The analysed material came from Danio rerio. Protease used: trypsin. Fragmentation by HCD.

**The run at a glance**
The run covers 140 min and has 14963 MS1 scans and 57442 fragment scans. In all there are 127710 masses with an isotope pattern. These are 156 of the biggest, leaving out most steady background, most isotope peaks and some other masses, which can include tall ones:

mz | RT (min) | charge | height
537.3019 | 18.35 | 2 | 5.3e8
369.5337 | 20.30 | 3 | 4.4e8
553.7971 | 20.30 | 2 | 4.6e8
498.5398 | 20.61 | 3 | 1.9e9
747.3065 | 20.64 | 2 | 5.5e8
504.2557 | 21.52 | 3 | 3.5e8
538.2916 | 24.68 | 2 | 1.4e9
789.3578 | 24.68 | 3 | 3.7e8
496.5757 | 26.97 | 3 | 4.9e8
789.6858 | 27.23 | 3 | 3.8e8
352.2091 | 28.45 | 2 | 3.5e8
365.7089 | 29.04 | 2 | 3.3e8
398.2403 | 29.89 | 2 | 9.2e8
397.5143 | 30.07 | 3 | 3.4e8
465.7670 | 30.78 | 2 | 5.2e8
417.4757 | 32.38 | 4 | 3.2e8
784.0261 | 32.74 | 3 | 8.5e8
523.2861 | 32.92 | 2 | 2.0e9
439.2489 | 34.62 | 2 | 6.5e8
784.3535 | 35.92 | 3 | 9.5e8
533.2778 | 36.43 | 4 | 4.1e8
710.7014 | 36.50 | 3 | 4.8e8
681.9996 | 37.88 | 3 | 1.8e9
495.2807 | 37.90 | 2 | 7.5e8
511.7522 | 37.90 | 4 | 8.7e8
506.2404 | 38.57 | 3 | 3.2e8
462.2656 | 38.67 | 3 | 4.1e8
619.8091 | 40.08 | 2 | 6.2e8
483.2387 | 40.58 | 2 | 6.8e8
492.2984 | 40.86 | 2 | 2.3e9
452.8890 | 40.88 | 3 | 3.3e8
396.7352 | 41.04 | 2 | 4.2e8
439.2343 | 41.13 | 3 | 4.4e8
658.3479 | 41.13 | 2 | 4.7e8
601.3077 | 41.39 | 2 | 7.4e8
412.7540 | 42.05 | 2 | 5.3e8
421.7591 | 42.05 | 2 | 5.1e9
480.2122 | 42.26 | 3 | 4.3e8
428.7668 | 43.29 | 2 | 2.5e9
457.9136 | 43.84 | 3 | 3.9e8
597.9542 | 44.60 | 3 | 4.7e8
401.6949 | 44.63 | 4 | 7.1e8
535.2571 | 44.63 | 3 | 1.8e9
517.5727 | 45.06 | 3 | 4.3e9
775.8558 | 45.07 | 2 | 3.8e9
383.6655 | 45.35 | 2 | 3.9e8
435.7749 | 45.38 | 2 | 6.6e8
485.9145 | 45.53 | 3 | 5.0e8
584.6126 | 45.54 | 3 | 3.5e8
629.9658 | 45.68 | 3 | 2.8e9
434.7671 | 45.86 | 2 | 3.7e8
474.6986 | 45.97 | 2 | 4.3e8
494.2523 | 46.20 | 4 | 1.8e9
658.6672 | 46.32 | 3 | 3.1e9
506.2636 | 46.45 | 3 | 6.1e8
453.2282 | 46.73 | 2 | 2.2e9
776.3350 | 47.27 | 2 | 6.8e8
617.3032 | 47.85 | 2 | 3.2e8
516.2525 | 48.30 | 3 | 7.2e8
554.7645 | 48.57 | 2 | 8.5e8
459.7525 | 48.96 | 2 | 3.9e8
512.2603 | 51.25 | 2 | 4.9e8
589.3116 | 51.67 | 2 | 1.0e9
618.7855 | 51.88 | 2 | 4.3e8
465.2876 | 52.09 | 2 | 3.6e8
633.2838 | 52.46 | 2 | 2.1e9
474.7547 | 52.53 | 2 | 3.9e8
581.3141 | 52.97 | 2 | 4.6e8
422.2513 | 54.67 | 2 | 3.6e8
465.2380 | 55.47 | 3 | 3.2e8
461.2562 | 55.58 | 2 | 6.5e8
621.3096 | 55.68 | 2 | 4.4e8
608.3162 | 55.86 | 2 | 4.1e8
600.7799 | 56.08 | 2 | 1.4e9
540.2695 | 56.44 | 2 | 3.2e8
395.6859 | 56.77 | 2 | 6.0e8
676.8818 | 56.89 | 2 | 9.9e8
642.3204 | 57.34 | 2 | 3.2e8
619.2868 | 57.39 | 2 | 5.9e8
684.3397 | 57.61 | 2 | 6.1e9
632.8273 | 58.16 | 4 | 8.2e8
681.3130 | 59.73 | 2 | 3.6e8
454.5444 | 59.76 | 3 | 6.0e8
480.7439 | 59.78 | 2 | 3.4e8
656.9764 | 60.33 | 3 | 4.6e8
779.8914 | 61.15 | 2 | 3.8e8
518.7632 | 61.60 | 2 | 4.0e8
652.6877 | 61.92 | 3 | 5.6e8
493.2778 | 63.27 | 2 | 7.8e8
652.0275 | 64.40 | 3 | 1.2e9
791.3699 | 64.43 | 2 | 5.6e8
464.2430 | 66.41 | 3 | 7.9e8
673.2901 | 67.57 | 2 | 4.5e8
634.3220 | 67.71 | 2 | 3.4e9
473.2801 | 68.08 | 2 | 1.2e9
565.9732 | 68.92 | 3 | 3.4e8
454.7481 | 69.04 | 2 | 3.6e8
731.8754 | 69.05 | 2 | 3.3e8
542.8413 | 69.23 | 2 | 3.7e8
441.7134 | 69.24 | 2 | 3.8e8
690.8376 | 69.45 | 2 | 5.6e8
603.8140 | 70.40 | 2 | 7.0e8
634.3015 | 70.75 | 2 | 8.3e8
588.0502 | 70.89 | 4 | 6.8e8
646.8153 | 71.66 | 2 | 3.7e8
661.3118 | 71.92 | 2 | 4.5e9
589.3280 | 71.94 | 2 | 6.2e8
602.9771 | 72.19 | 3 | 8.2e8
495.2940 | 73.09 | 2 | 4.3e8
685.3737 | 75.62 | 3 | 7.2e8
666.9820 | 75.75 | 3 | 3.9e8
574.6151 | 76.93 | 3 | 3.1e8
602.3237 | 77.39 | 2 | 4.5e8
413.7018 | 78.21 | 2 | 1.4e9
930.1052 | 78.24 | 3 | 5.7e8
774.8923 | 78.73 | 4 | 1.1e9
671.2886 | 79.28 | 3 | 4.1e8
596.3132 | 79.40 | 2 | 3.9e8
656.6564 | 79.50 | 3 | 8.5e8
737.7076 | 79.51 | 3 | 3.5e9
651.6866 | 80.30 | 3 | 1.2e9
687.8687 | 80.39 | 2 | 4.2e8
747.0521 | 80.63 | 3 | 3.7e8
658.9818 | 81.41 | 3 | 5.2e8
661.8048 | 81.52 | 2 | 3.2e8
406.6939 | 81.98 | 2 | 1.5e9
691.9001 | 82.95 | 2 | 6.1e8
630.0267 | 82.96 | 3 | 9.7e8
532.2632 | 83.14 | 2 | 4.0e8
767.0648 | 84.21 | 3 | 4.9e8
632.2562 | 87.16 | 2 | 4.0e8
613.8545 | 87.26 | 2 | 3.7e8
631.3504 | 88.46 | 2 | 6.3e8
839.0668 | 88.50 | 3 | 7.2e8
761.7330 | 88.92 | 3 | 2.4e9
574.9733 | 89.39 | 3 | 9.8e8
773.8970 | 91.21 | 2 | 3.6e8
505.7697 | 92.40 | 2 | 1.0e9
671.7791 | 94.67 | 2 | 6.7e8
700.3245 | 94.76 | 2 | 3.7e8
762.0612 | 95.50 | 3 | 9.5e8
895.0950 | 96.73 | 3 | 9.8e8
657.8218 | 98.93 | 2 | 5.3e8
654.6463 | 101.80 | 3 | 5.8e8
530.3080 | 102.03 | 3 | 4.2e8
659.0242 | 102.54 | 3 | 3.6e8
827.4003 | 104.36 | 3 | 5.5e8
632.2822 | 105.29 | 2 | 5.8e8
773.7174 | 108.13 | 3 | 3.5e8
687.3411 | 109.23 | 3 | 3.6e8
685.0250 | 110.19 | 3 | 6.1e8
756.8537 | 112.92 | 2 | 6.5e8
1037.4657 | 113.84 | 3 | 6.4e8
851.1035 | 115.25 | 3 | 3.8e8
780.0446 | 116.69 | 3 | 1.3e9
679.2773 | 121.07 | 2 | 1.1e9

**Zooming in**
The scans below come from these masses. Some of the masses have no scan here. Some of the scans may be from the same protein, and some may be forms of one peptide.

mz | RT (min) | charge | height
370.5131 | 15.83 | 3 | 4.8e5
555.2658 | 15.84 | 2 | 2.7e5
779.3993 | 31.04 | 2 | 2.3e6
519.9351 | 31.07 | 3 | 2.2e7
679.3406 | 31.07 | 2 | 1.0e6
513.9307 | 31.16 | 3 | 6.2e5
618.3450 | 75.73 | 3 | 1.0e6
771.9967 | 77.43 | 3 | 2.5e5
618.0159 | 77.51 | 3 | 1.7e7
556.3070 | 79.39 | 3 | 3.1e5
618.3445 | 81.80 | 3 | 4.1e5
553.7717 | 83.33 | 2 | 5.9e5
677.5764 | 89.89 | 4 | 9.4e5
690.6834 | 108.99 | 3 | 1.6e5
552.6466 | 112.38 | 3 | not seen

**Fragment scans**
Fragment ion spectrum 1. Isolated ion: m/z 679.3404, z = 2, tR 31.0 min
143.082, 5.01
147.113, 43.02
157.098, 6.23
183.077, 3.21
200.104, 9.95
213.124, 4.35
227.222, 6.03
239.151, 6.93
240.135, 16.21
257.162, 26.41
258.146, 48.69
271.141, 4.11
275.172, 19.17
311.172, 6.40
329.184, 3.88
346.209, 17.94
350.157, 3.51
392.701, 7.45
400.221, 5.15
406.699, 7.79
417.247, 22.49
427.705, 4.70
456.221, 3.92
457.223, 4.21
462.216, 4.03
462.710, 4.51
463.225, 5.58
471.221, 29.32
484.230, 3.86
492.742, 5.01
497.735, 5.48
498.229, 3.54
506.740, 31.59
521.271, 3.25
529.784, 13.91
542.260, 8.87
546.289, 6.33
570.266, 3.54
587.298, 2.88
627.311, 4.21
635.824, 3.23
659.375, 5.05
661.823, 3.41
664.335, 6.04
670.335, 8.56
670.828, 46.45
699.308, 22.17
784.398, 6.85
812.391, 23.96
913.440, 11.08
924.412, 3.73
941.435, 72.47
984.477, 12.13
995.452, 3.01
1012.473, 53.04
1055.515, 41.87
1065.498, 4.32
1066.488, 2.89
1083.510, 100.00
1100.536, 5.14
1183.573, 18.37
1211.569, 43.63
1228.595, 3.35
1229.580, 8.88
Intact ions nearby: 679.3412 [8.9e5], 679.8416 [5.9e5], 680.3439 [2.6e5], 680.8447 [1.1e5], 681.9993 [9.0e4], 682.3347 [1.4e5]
Matches: {"SPDRNELEAAQK": "99%"}
From: Importin subunit beta-1 (kpnb1, A0A0R4IMZ8)
Fragment matches: 1083.510 = b10; 941.435 = b8; 1012.473 = b9; 258.146 = y2-NH3; 670.828 = prec-NH3 2+; 1211.569 = b11; 147.113 = y1; 1055.515 = a10; 506.740 = b9 2+; 471.221 = b8 2+; 257.162 = y2-H2O; 812.391 = b7; 417.247 = y4; 699.308 = b6; 275.172 = y2; 1183.573 = a11; 346.209 = y3; 529.784 = y9 2+; 984.477 = a9; 913.440 = a8; 200.104 = internal AQ; 542.260 = b10 2+; 670.335 = prec-H2O 2+; 406.699 = b7 2+; 784.398 = a7; 546.289 = y5; 157.098 = a2; 497.735 = b9-H2O 2+; 400.221 = y4-NH3; 659.375 = y6; 143.082 = internal AA; 462.710 = b8-NH3 2+; 1065.498 = b10-H2O; 627.311 = y11-NH3 2+; 271.141 = internal AAQ; 462.216 = b8-H2O 2+; 456.221 = b4; 329.184 = y3-NH3; 924.412 = b8-NH3; 570.266 = b5; 498.229 = b9-NH3 2+; 350.157 = b6 2+; 521.271 = y9-NH3 2+; 635.824 = y11 2+; 995.452 = b9-NH3; 1066.488 = b10-NH3; 587.298 = y10 2+

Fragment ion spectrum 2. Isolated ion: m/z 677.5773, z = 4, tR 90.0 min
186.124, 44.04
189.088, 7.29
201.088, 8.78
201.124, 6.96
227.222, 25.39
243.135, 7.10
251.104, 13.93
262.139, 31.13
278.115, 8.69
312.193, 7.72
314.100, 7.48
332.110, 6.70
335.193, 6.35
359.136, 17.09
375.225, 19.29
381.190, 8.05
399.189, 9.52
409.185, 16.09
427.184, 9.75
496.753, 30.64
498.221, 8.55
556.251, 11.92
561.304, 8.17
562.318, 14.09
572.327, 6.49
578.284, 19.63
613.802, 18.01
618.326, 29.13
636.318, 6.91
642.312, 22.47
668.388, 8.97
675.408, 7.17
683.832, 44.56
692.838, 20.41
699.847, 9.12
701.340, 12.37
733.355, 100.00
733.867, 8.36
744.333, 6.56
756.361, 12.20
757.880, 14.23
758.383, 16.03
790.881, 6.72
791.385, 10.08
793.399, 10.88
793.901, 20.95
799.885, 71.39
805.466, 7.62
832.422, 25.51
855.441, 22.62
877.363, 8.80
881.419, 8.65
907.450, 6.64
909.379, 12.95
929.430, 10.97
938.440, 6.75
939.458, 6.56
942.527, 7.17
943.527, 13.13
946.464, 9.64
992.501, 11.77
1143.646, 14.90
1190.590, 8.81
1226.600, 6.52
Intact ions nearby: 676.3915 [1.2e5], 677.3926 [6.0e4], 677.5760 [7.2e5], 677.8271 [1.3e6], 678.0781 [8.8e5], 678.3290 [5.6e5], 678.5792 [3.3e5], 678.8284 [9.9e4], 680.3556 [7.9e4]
Matches: none found

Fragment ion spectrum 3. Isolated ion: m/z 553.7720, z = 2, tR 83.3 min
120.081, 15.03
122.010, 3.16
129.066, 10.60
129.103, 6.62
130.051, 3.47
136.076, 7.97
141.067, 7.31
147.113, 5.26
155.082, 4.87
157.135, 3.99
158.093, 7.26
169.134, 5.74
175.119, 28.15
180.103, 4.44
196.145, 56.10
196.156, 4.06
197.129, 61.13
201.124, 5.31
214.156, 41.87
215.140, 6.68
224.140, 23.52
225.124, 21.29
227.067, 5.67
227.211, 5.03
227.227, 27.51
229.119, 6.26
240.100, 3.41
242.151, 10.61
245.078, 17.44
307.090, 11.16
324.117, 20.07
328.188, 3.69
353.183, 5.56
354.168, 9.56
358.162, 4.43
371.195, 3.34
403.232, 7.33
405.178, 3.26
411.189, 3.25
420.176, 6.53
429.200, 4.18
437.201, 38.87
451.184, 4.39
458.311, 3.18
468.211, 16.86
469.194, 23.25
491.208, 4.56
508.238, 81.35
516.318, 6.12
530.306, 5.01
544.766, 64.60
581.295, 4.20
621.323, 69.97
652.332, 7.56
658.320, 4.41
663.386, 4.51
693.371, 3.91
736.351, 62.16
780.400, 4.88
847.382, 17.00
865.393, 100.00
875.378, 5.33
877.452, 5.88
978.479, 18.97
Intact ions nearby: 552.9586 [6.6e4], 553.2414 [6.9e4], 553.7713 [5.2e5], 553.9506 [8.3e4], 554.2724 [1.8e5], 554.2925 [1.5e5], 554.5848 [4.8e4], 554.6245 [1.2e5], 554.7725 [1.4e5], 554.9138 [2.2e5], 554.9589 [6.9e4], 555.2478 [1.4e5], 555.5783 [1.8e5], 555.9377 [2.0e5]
Matches: {"QLEDLALC[+45.9877]R": "90%"}
From: Nucleoporin 88 (nup88, A2CEI4)
Fragment matches: 865.393 = y7; 508.238 = y4; 621.323 = y5; 544.766 = prec-H2O 2+; 736.351 = y6; 214.156 = a2; 437.201 = y3; 175.119 = y1; 224.140 = b2-H2O; 469.194 = b4-NH3; 225.124 = b2-NH3; 324.117 = y2; 978.479 = y8; 245.078 = internal ED; 847.382 = y7-H2O; 468.211 = b4-H2O; 307.090 = y2-NH3; 242.151 = b2; 354.168 = b3-NH3; 652.332 = b6-H2O; 158.093 = y1-NH3; 420.176 = y3-NH3; 229.119 = internal DL; 227.067 = internal ED-H2O; 353.183 = b3-H2O; 201.124 = internal DL-CO; 491.208 = y4-NH3; 358.162 = internal LED; 581.295 = b5-H2O; 429.200 = internal EDLA; 371.195 = b3

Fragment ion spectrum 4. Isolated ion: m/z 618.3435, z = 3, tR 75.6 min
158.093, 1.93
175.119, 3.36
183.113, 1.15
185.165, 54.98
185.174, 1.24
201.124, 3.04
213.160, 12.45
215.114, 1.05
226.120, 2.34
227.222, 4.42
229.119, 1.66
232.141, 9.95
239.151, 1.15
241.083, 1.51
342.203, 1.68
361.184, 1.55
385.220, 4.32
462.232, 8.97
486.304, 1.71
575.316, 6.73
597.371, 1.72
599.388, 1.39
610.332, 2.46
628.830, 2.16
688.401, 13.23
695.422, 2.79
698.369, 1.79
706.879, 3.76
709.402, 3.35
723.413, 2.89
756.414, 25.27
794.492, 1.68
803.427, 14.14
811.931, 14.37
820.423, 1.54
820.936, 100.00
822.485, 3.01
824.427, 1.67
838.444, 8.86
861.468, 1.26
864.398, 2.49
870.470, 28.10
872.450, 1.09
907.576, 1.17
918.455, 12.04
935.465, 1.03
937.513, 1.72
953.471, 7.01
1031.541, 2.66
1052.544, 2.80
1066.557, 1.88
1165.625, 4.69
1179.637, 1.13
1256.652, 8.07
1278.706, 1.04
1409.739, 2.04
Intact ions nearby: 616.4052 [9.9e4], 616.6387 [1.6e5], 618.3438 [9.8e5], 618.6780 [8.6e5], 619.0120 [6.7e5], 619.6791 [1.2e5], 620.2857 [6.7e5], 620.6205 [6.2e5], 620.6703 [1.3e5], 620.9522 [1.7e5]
Matches: {"LVEVRPQIN[+0.9840]DLLTEGR": "99%"}
From: Importin subunit beta-1 (kpnb1, A0A0R4IMZ8)
Fragment matches: 820.936 = y14 2+; 185.165 = a2; 870.470 = y15 2+; 756.414 = y13 2+; 811.931 = y14-H2O 2+; 803.427 = y7; 688.401 = y6; 213.160 = b2; 918.455 = y8; 232.141 = y2; 462.232 = y4; 1256.652 = y11; 575.316 = y5; 1165.625 = b10; 385.220 = internal EVR; 706.879 = y12 2+; 175.119 = y1; 201.124 = internal VE-CO; 822.485 = b7; 1031.541 = y9; 226.120 = internal PQ; 628.830 = y11 2+; 158.093 = y1-NH3; 698.369 = y12-NH3 2+; 597.371 = b5; 342.203 = b3; 794.492 = a7; 229.119 = internal VE; 361.184 = y3; 861.468 = y15-H2O 2+; 215.114 = y2-NH3; 1278.706 = b11

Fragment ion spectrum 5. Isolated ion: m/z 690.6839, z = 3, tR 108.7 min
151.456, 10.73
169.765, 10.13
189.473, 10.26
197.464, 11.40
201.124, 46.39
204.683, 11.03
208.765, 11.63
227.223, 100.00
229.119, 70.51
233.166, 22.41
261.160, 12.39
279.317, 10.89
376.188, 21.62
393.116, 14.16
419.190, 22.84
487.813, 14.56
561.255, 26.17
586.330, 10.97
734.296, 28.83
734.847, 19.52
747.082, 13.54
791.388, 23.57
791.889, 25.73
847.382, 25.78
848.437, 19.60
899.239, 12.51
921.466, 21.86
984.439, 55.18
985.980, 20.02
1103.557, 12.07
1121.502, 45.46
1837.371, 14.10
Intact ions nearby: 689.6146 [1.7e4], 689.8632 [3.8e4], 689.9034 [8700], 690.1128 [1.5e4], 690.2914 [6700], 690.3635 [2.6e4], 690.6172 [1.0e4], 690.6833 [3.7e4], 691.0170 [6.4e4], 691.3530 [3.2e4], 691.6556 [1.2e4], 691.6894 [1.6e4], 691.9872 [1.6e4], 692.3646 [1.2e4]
Matches: {"VEFILSFIHHIAEDEDR": "99%"}
From: Importin subunit beta-1 (kpnb1, A0A0R4IMZ8)
Fragment matches: 229.119 = b2; 984.439 = y8; 201.124 = a2; 1121.502 = y9; 734.296 = y6; 561.255 = y9 2+; 847.382 = y7; 791.889 = y13 2+ iso1; 791.388 = y13 2+; 419.190 = y3; 233.166 = internal FI-CO; 921.466 = y15 2+; 376.188 = b3; 985.980 = y16 2+; 734.847 = y12 2+; 261.160 = internal FI

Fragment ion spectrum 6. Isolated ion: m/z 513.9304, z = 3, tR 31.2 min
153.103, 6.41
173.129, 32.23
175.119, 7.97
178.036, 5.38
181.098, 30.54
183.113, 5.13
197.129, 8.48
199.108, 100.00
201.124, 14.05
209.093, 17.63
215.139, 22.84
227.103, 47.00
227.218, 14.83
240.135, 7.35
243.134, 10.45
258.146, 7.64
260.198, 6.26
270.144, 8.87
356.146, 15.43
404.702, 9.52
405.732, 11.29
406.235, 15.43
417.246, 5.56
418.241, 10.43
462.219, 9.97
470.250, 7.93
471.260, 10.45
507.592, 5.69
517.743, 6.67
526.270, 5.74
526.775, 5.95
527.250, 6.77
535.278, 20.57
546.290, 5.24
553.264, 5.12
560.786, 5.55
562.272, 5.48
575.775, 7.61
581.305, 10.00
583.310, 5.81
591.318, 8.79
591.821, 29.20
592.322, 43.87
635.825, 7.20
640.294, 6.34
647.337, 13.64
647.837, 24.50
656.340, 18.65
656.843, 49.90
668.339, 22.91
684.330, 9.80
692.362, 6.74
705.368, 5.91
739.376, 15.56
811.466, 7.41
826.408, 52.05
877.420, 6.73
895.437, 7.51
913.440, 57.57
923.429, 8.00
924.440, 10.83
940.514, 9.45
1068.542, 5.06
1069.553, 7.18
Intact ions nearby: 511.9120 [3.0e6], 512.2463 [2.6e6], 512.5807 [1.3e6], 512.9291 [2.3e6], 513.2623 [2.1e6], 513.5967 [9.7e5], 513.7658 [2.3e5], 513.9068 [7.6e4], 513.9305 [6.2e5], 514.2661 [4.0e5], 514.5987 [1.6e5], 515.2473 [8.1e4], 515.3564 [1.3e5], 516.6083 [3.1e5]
Matches: {"TVS[-18.0106]PDRNELEAAQK": "25%", "T[-18.0106]VSPDRNELEAAQK": "5%"}
The fragments leave the site open.
From: Importin subunit beta-1 (kpnb1, A0A0R4IMZ8), if the peptide is right
Fragment matches, taking the likeliest candidate: 173.129 = a2; 201.124 = b2; 270.144 = b3; 258.146 = y2-NH3; 635.825 = y11 2+; 417.246 = y4; 562.272 = b10 2+; 546.290 = y5; 183.113 = b2-H2O; 553.264 = b10-H2O 2+

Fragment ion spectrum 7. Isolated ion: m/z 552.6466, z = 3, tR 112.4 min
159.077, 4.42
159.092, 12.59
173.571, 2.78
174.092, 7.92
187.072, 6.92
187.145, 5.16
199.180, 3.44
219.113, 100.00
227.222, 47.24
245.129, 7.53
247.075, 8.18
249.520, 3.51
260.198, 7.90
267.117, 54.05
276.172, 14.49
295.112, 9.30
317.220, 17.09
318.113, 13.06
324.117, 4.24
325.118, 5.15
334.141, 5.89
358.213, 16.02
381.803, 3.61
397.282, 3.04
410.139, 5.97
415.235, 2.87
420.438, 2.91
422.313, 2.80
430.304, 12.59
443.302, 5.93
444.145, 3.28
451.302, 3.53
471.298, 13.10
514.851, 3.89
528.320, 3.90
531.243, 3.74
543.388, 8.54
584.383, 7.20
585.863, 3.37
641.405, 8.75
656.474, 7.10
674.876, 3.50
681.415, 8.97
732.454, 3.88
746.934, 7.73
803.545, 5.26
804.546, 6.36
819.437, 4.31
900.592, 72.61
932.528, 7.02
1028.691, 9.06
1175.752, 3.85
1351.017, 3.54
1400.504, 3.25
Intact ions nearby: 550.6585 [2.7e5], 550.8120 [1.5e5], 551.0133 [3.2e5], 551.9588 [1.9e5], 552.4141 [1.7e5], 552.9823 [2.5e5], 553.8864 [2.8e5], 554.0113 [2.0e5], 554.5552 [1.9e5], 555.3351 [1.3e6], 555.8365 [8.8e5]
Matches: {"YMDAFKPFLIIGLK": "99%"}
From: Importin subunit beta-1 (kpnb1, A0A0R4IMZ8)
Fragment matches: 900.592 = y8; 267.117 = a2; 317.220 = y3; 358.213 = internal PFL; 471.298 = internal PFLI; 318.113 = internal MDA; 430.304 = y4; 295.112 = b2; 1028.691 = y9; 681.415 = y12 2+; 641.405 = internal PFLIIG; 543.388 = y5; 260.198 = y2; 746.934 = y13 2+; 584.383 = internal PFLII; 656.474 = y6; 410.139 = b3; 334.141 = internal DAF; 803.545 = y7; 514.851 = y9 2+; 1175.752 = y10; 397.282 = internal LIIG

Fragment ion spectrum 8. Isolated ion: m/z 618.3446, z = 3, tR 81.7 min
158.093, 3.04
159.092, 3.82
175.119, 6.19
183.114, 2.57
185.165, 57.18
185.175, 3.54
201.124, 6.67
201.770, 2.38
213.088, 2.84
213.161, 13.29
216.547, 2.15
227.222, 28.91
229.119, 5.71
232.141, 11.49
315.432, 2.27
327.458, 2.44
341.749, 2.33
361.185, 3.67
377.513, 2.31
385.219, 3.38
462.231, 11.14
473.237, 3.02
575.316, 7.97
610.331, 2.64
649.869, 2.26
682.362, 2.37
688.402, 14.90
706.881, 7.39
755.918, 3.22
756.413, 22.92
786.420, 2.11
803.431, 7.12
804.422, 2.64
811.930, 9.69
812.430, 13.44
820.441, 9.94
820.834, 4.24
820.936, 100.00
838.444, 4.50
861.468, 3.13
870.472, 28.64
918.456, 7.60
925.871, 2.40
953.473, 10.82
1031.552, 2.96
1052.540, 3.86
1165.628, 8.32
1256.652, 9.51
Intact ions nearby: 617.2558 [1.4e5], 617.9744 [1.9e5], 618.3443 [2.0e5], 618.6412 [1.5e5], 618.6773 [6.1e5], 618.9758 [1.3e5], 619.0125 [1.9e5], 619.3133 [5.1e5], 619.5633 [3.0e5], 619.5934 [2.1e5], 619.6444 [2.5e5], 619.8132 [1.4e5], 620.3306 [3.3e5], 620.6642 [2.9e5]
The same precursor as scan 4, but 6 min later. The peaks in common include scan 4's y6, y7, y8, y11, y12 2+, y13 2+, y14 2+ and y15 2+.
Matches: {"LVEVRPQIN[+0.9840]DLLTEGR": "98%"}
From: Importin subunit beta-1 (kpnb1, A0A0R4IMZ8)
Fragment matches: 820.936 = y14 2+; 185.165 = a2; 870.472 = y15 2+; 756.413 = y13 2+; 688.402 = y6; 812.430 = y14-NH3 2+; 213.161 = b2; 232.141 = y2; 462.231 = y4; 811.930 = y14-H2O 2+; 1256.652 = y11; 1165.628 = b10; 575.316 = y5; 918.456 = y8; 706.881 = y12 2+; 803.431 = y7; 201.124 = internal VE-CO; 175.119 = y1; 229.119 = internal VE; 361.185 = y3; 385.219 = internal EVR; 861.468 = y15-H2O 2+; 158.093 = y1-NH3

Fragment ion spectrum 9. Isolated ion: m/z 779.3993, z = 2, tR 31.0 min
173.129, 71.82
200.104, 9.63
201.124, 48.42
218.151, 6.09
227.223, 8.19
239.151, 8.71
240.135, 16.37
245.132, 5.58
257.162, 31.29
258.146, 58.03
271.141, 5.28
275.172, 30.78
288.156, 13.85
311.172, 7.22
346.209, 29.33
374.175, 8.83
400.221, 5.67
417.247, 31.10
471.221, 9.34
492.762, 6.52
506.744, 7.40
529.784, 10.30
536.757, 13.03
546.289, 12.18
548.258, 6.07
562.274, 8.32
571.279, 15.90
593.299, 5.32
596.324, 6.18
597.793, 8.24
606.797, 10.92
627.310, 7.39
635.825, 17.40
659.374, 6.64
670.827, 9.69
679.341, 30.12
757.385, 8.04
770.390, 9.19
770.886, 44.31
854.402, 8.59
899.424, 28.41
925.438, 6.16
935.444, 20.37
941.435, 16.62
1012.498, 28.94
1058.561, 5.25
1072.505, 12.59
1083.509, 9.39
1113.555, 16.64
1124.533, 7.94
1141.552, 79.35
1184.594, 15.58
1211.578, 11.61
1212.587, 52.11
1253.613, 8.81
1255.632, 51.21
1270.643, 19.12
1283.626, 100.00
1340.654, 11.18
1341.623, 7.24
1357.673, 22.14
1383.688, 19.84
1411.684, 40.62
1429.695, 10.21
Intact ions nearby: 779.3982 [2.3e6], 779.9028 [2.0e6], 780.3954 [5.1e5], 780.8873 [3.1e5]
Compared with scan 1, the neutral mass is about 200.12 Da heavier. The two peak together, so the shorter may have broken off the longer in the ion source. Shared peaks include scan 1's y2, y3, y4, y5, y6, y9 2+ and y11 2+. Moved by the same mass, divided by the ion's charge: scan 1's b6 to 899.424 (b8 here), b8 to 1141.552 (b10 here), b8 2+ to 571.279 (b10 2+ here), b9 to 1212.587 (b11 here), b9 2+ to 606.797 (b11 2+ here).
Matches: {"TVSPDRNELEAAQK": "99%"}
From: Importin subunit beta-1 (kpnb1, A0A0R4IMZ8)
Fragment matches: 1283.626 = b12; 1141.552 = b10; 173.129 = a2; 258.146 = y2-NH3; 1212.587 = b11; 1255.632 = a12; 201.124 = b2; 770.886 = prec-NH3 2+; 1411.684 = b13; 257.162 = y2-H2O; 417.247 = y4; 275.172 = y2; 679.341 = y12 2+; 346.209 = y3; 899.424 = b8; 1357.673 = y12; 1383.688 = a13; 1270.643 = y11; 635.825 = y11 2+; 1113.555 = a10; 571.279 = b10 2+; 1184.594 = a11; 288.156 = b3; 546.289 = y5; 1340.654 = y12-NH3; 606.797 = b11 2+; 529.784 = y9 2+; 670.827 = y12-NH3 2+; 200.104 = internal AQ; 1253.613 = y11-NH3; 562.274 = b10-H2O 2+; 597.793 = b11-H2O 2+; 1124.533 = b10-NH3; 627.310 = y11-NH3 2+; 659.374 = y6; 400.221 = y4-NH3; 271.141 = internal AAQ; 1058.561 = y9

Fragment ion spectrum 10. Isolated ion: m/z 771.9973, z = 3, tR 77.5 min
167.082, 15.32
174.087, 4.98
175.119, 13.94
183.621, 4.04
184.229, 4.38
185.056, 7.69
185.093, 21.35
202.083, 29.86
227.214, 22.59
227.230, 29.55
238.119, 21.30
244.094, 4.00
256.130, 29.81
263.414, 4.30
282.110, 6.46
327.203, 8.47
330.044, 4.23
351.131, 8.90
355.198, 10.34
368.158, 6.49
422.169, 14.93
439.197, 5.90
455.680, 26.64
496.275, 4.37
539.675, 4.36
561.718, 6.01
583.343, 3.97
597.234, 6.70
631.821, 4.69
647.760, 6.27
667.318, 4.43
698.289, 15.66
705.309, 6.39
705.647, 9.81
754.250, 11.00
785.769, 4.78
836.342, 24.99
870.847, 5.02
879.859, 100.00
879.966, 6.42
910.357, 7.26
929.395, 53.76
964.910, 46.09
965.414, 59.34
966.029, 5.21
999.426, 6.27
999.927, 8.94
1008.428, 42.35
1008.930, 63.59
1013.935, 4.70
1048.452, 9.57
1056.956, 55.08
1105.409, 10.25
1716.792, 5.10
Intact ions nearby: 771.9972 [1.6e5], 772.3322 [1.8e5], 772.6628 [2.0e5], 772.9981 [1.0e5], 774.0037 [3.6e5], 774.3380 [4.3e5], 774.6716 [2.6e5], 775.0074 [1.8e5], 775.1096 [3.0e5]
Matches: {"SNPSAVSEFTTAPDRPSC[+45.9877]PC[+45.9877]R": "90%"}
From: Fibronectin type-III domain-containing protein 3A isoform X1 (fndc3a, A0AC58HEC7)
Fragment matches: 879.859 = y15 2+; 1008.930 = y18 2+ iso1; 965.414 = y17 2+ iso1; 1056.956 = y19 2+; 929.395 = y16 2+; 964.910 = y17 2+; 1008.428 = y18 2+; 202.083 = b2; 256.130 = internal PSA; 455.680 = y7 2+; 836.342 = y14 2+; 185.093 = internal PS; 238.119 = internal PSA-H2O; 698.289 = y12 2+; 167.082 = internal PS-H2O; 175.119 = y1; 754.250 = y6; 355.198 = internal PSAV; 1105.409 = y9-NH3; 999.927 = y18-H2O 2+ iso1; 185.056 = b2-NH3; 910.357 = y7; 597.234 = y10 2+; 368.158 = b4-H2O; 282.110 = b3-NH3; 647.760 = y11 2+; 999.426 = y18-H2O 2+; 561.718 = y9 2+; 439.197 = b5-H2O; 870.847 = y15-H2O 2+; 174.087 = a2

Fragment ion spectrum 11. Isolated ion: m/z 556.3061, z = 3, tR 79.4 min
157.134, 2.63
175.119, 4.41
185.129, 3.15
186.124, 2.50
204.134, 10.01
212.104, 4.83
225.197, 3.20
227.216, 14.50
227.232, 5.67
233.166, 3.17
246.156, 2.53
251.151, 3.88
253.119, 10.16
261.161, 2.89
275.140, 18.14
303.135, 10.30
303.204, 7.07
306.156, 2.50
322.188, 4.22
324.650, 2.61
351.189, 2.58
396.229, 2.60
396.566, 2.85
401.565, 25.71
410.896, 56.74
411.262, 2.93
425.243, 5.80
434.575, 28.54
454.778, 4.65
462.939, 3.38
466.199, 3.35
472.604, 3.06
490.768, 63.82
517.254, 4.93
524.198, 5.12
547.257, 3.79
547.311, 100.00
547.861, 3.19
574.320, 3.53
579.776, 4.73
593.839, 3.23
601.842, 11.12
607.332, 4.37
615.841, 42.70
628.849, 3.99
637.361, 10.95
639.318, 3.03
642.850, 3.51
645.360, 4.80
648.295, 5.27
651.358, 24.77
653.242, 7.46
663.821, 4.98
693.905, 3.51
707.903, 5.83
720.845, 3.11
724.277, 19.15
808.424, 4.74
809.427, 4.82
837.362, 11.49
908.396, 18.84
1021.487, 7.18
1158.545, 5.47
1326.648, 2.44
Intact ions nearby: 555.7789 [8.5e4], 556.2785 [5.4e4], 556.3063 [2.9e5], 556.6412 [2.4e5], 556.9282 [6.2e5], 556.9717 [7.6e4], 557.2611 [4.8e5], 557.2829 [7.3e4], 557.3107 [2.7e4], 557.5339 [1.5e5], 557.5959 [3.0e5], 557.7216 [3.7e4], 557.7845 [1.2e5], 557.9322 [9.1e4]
Matches: none found

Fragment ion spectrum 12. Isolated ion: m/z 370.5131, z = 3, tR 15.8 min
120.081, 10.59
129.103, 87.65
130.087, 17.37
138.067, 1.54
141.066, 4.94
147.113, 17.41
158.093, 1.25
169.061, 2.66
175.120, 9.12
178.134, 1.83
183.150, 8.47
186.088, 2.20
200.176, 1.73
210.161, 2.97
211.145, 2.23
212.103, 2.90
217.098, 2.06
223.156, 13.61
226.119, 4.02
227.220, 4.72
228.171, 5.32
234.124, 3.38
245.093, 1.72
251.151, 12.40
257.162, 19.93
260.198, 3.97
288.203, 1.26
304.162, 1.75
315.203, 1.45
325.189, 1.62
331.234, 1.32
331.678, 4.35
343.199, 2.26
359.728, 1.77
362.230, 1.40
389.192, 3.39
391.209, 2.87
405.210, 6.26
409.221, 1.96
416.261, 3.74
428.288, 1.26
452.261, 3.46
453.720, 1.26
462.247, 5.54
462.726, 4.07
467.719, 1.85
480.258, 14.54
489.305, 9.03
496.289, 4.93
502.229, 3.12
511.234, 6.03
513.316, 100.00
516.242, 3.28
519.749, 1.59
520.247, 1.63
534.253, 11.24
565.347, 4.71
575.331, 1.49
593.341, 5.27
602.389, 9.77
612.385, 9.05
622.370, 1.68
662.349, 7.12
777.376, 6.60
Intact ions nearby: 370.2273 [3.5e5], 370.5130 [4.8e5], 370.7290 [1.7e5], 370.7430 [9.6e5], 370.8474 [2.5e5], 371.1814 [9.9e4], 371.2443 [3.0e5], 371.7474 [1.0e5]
Matches: {"ANFDKETER": "99%"}
From: Importin subunit beta-1 (kpnb1, A0A0R4IMZ8)
Fragment matches: 534.253 = y4; 120.081 = immonium F; 175.120 = y1; 662.349 = y5; 777.376 = y6; 405.210 = y3; 511.234 = y8-NH3 2+; 331.678 = y5 2+; 462.726 = y7 2+; 389.192 = y6 2+; 516.242 = y4-H2O; 169.061 = b2-NH3; 186.088 = b2; 304.162 = y2; 520.247 = y8 2+ iso1; 519.749 = y8 2+; 453.720 = y7-H2O 2+; 158.093 = a2

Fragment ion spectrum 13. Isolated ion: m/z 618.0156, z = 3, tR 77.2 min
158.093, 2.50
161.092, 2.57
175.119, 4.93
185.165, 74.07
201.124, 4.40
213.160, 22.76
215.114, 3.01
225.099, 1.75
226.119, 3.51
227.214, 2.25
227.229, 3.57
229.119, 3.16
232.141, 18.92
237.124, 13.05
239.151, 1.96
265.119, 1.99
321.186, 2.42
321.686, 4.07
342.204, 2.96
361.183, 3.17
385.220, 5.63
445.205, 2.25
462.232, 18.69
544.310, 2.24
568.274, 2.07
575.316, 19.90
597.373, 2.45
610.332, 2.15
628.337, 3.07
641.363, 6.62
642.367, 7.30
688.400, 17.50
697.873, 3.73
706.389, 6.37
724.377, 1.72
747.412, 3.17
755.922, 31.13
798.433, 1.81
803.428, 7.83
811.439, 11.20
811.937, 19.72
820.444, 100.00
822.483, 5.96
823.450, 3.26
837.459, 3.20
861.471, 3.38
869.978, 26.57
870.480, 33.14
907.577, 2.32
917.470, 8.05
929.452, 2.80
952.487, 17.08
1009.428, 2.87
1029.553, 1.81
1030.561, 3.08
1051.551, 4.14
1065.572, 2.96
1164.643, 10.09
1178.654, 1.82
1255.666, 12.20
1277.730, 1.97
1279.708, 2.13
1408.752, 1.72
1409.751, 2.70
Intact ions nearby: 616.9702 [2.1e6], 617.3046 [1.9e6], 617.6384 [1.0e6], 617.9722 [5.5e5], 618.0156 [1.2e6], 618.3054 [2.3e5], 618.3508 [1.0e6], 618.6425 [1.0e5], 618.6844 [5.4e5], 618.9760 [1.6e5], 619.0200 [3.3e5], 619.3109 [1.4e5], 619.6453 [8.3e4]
Relative to scan 4, this peptide measures about 0.98 Da lighter. Shared peaks include that scan's b7, y1, y2, y3, y4, y5, y6 and y7. Shifted by that mass: that scan's b10 to 1164.643, b11 to 1277.730, y8 to 917.470, y9 to 1030.561, y11 to 1255.666.
Matches: {"LVEVRPQINDLLTEGR": "99%"}
From: Importin subunit beta-1 (kpnb1, A0A0R4IMZ8)
Fragment matches: 820.444 = y14 2+; 185.165 = a2; 870.480 = y15 2+ iso1; 755.922 = y13 2+; 869.978 = y15 2+; 213.160 = b2; 575.316 = y5; 811.937 = y14-NH3 2+; 232.141 = y2; 462.232 = y4; 688.400 = y6; 1255.666 = y11; 811.439 = y14-H2O 2+; 1164.643 = b10; 917.470 = y8; 803.428 = y7; 706.389 = y12 2+; 822.483 = b7; 385.220 = internal EVR; 175.119 = y1; 201.124 = internal VE-CO; 697.873 = y12-NH3 2+; 226.119 = internal PQ; 861.471 = y15-NH3 2+; 361.183 = y3; 747.412 = y13-NH3 2+; 229.119 = internal VE; 1030.561 = y9; 628.337 = y11 2+; 215.114 = y2-NH3; 342.204 = b3; 158.093 = y1-NH3; 597.373 = b5; 445.205 = y4-NH3; 568.274 = internal PQIND; 1277.730 = b11

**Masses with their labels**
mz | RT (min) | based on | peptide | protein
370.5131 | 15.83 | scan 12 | ANFDKETER | kpnb1
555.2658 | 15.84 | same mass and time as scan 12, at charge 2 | ANFDKETER | kpnb1
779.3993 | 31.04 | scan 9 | TVSPDRNELEAAQK | kpnb1
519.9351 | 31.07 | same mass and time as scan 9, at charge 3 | TVSPDRNELEAAQK | kpnb1
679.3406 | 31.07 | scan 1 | SPDRNELEAAQK | kpnb1
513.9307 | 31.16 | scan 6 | TVS[-18.0106]PDRNELEAAQK (only a guess) | kpnb1, if the peptide is right
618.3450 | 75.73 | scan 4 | LVEVRPQIN[+0.9840]DLLTEGR | kpnb1
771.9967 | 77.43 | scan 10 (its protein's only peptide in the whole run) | SNPSAVSEFTTAPDRPSC[+45.9877]PC[+45.9877]R | fndc3a (rests on one peptide)
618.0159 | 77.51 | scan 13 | LVEVRPQINDLLTEGR | kpnb1
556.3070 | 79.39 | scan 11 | unassigned | -
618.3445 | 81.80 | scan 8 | LVEVRPQIN[+0.9840]DLLTEGR | kpnb1
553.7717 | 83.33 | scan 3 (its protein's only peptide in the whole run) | QLEDLALC[+45.9877]R | nup88 (rests on one peptide)
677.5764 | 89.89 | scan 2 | unassigned | -
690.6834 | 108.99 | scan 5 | VEFILSFIHHIAEDEDR | kpnb1
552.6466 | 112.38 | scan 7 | YMDAFKPFLIIGLK | kpnb1

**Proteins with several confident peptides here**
- Scans 1, 4, 5, 7, 8, 9, 12 and 13: 6 peptides of Importin subunit beta-1 (kpnb1, A0A0R4IMZ8). These scans cover residues 10-23, 207-215, 646-659, 794-810 and 836-851 of its 876 residues. Scan 6 may belong here too.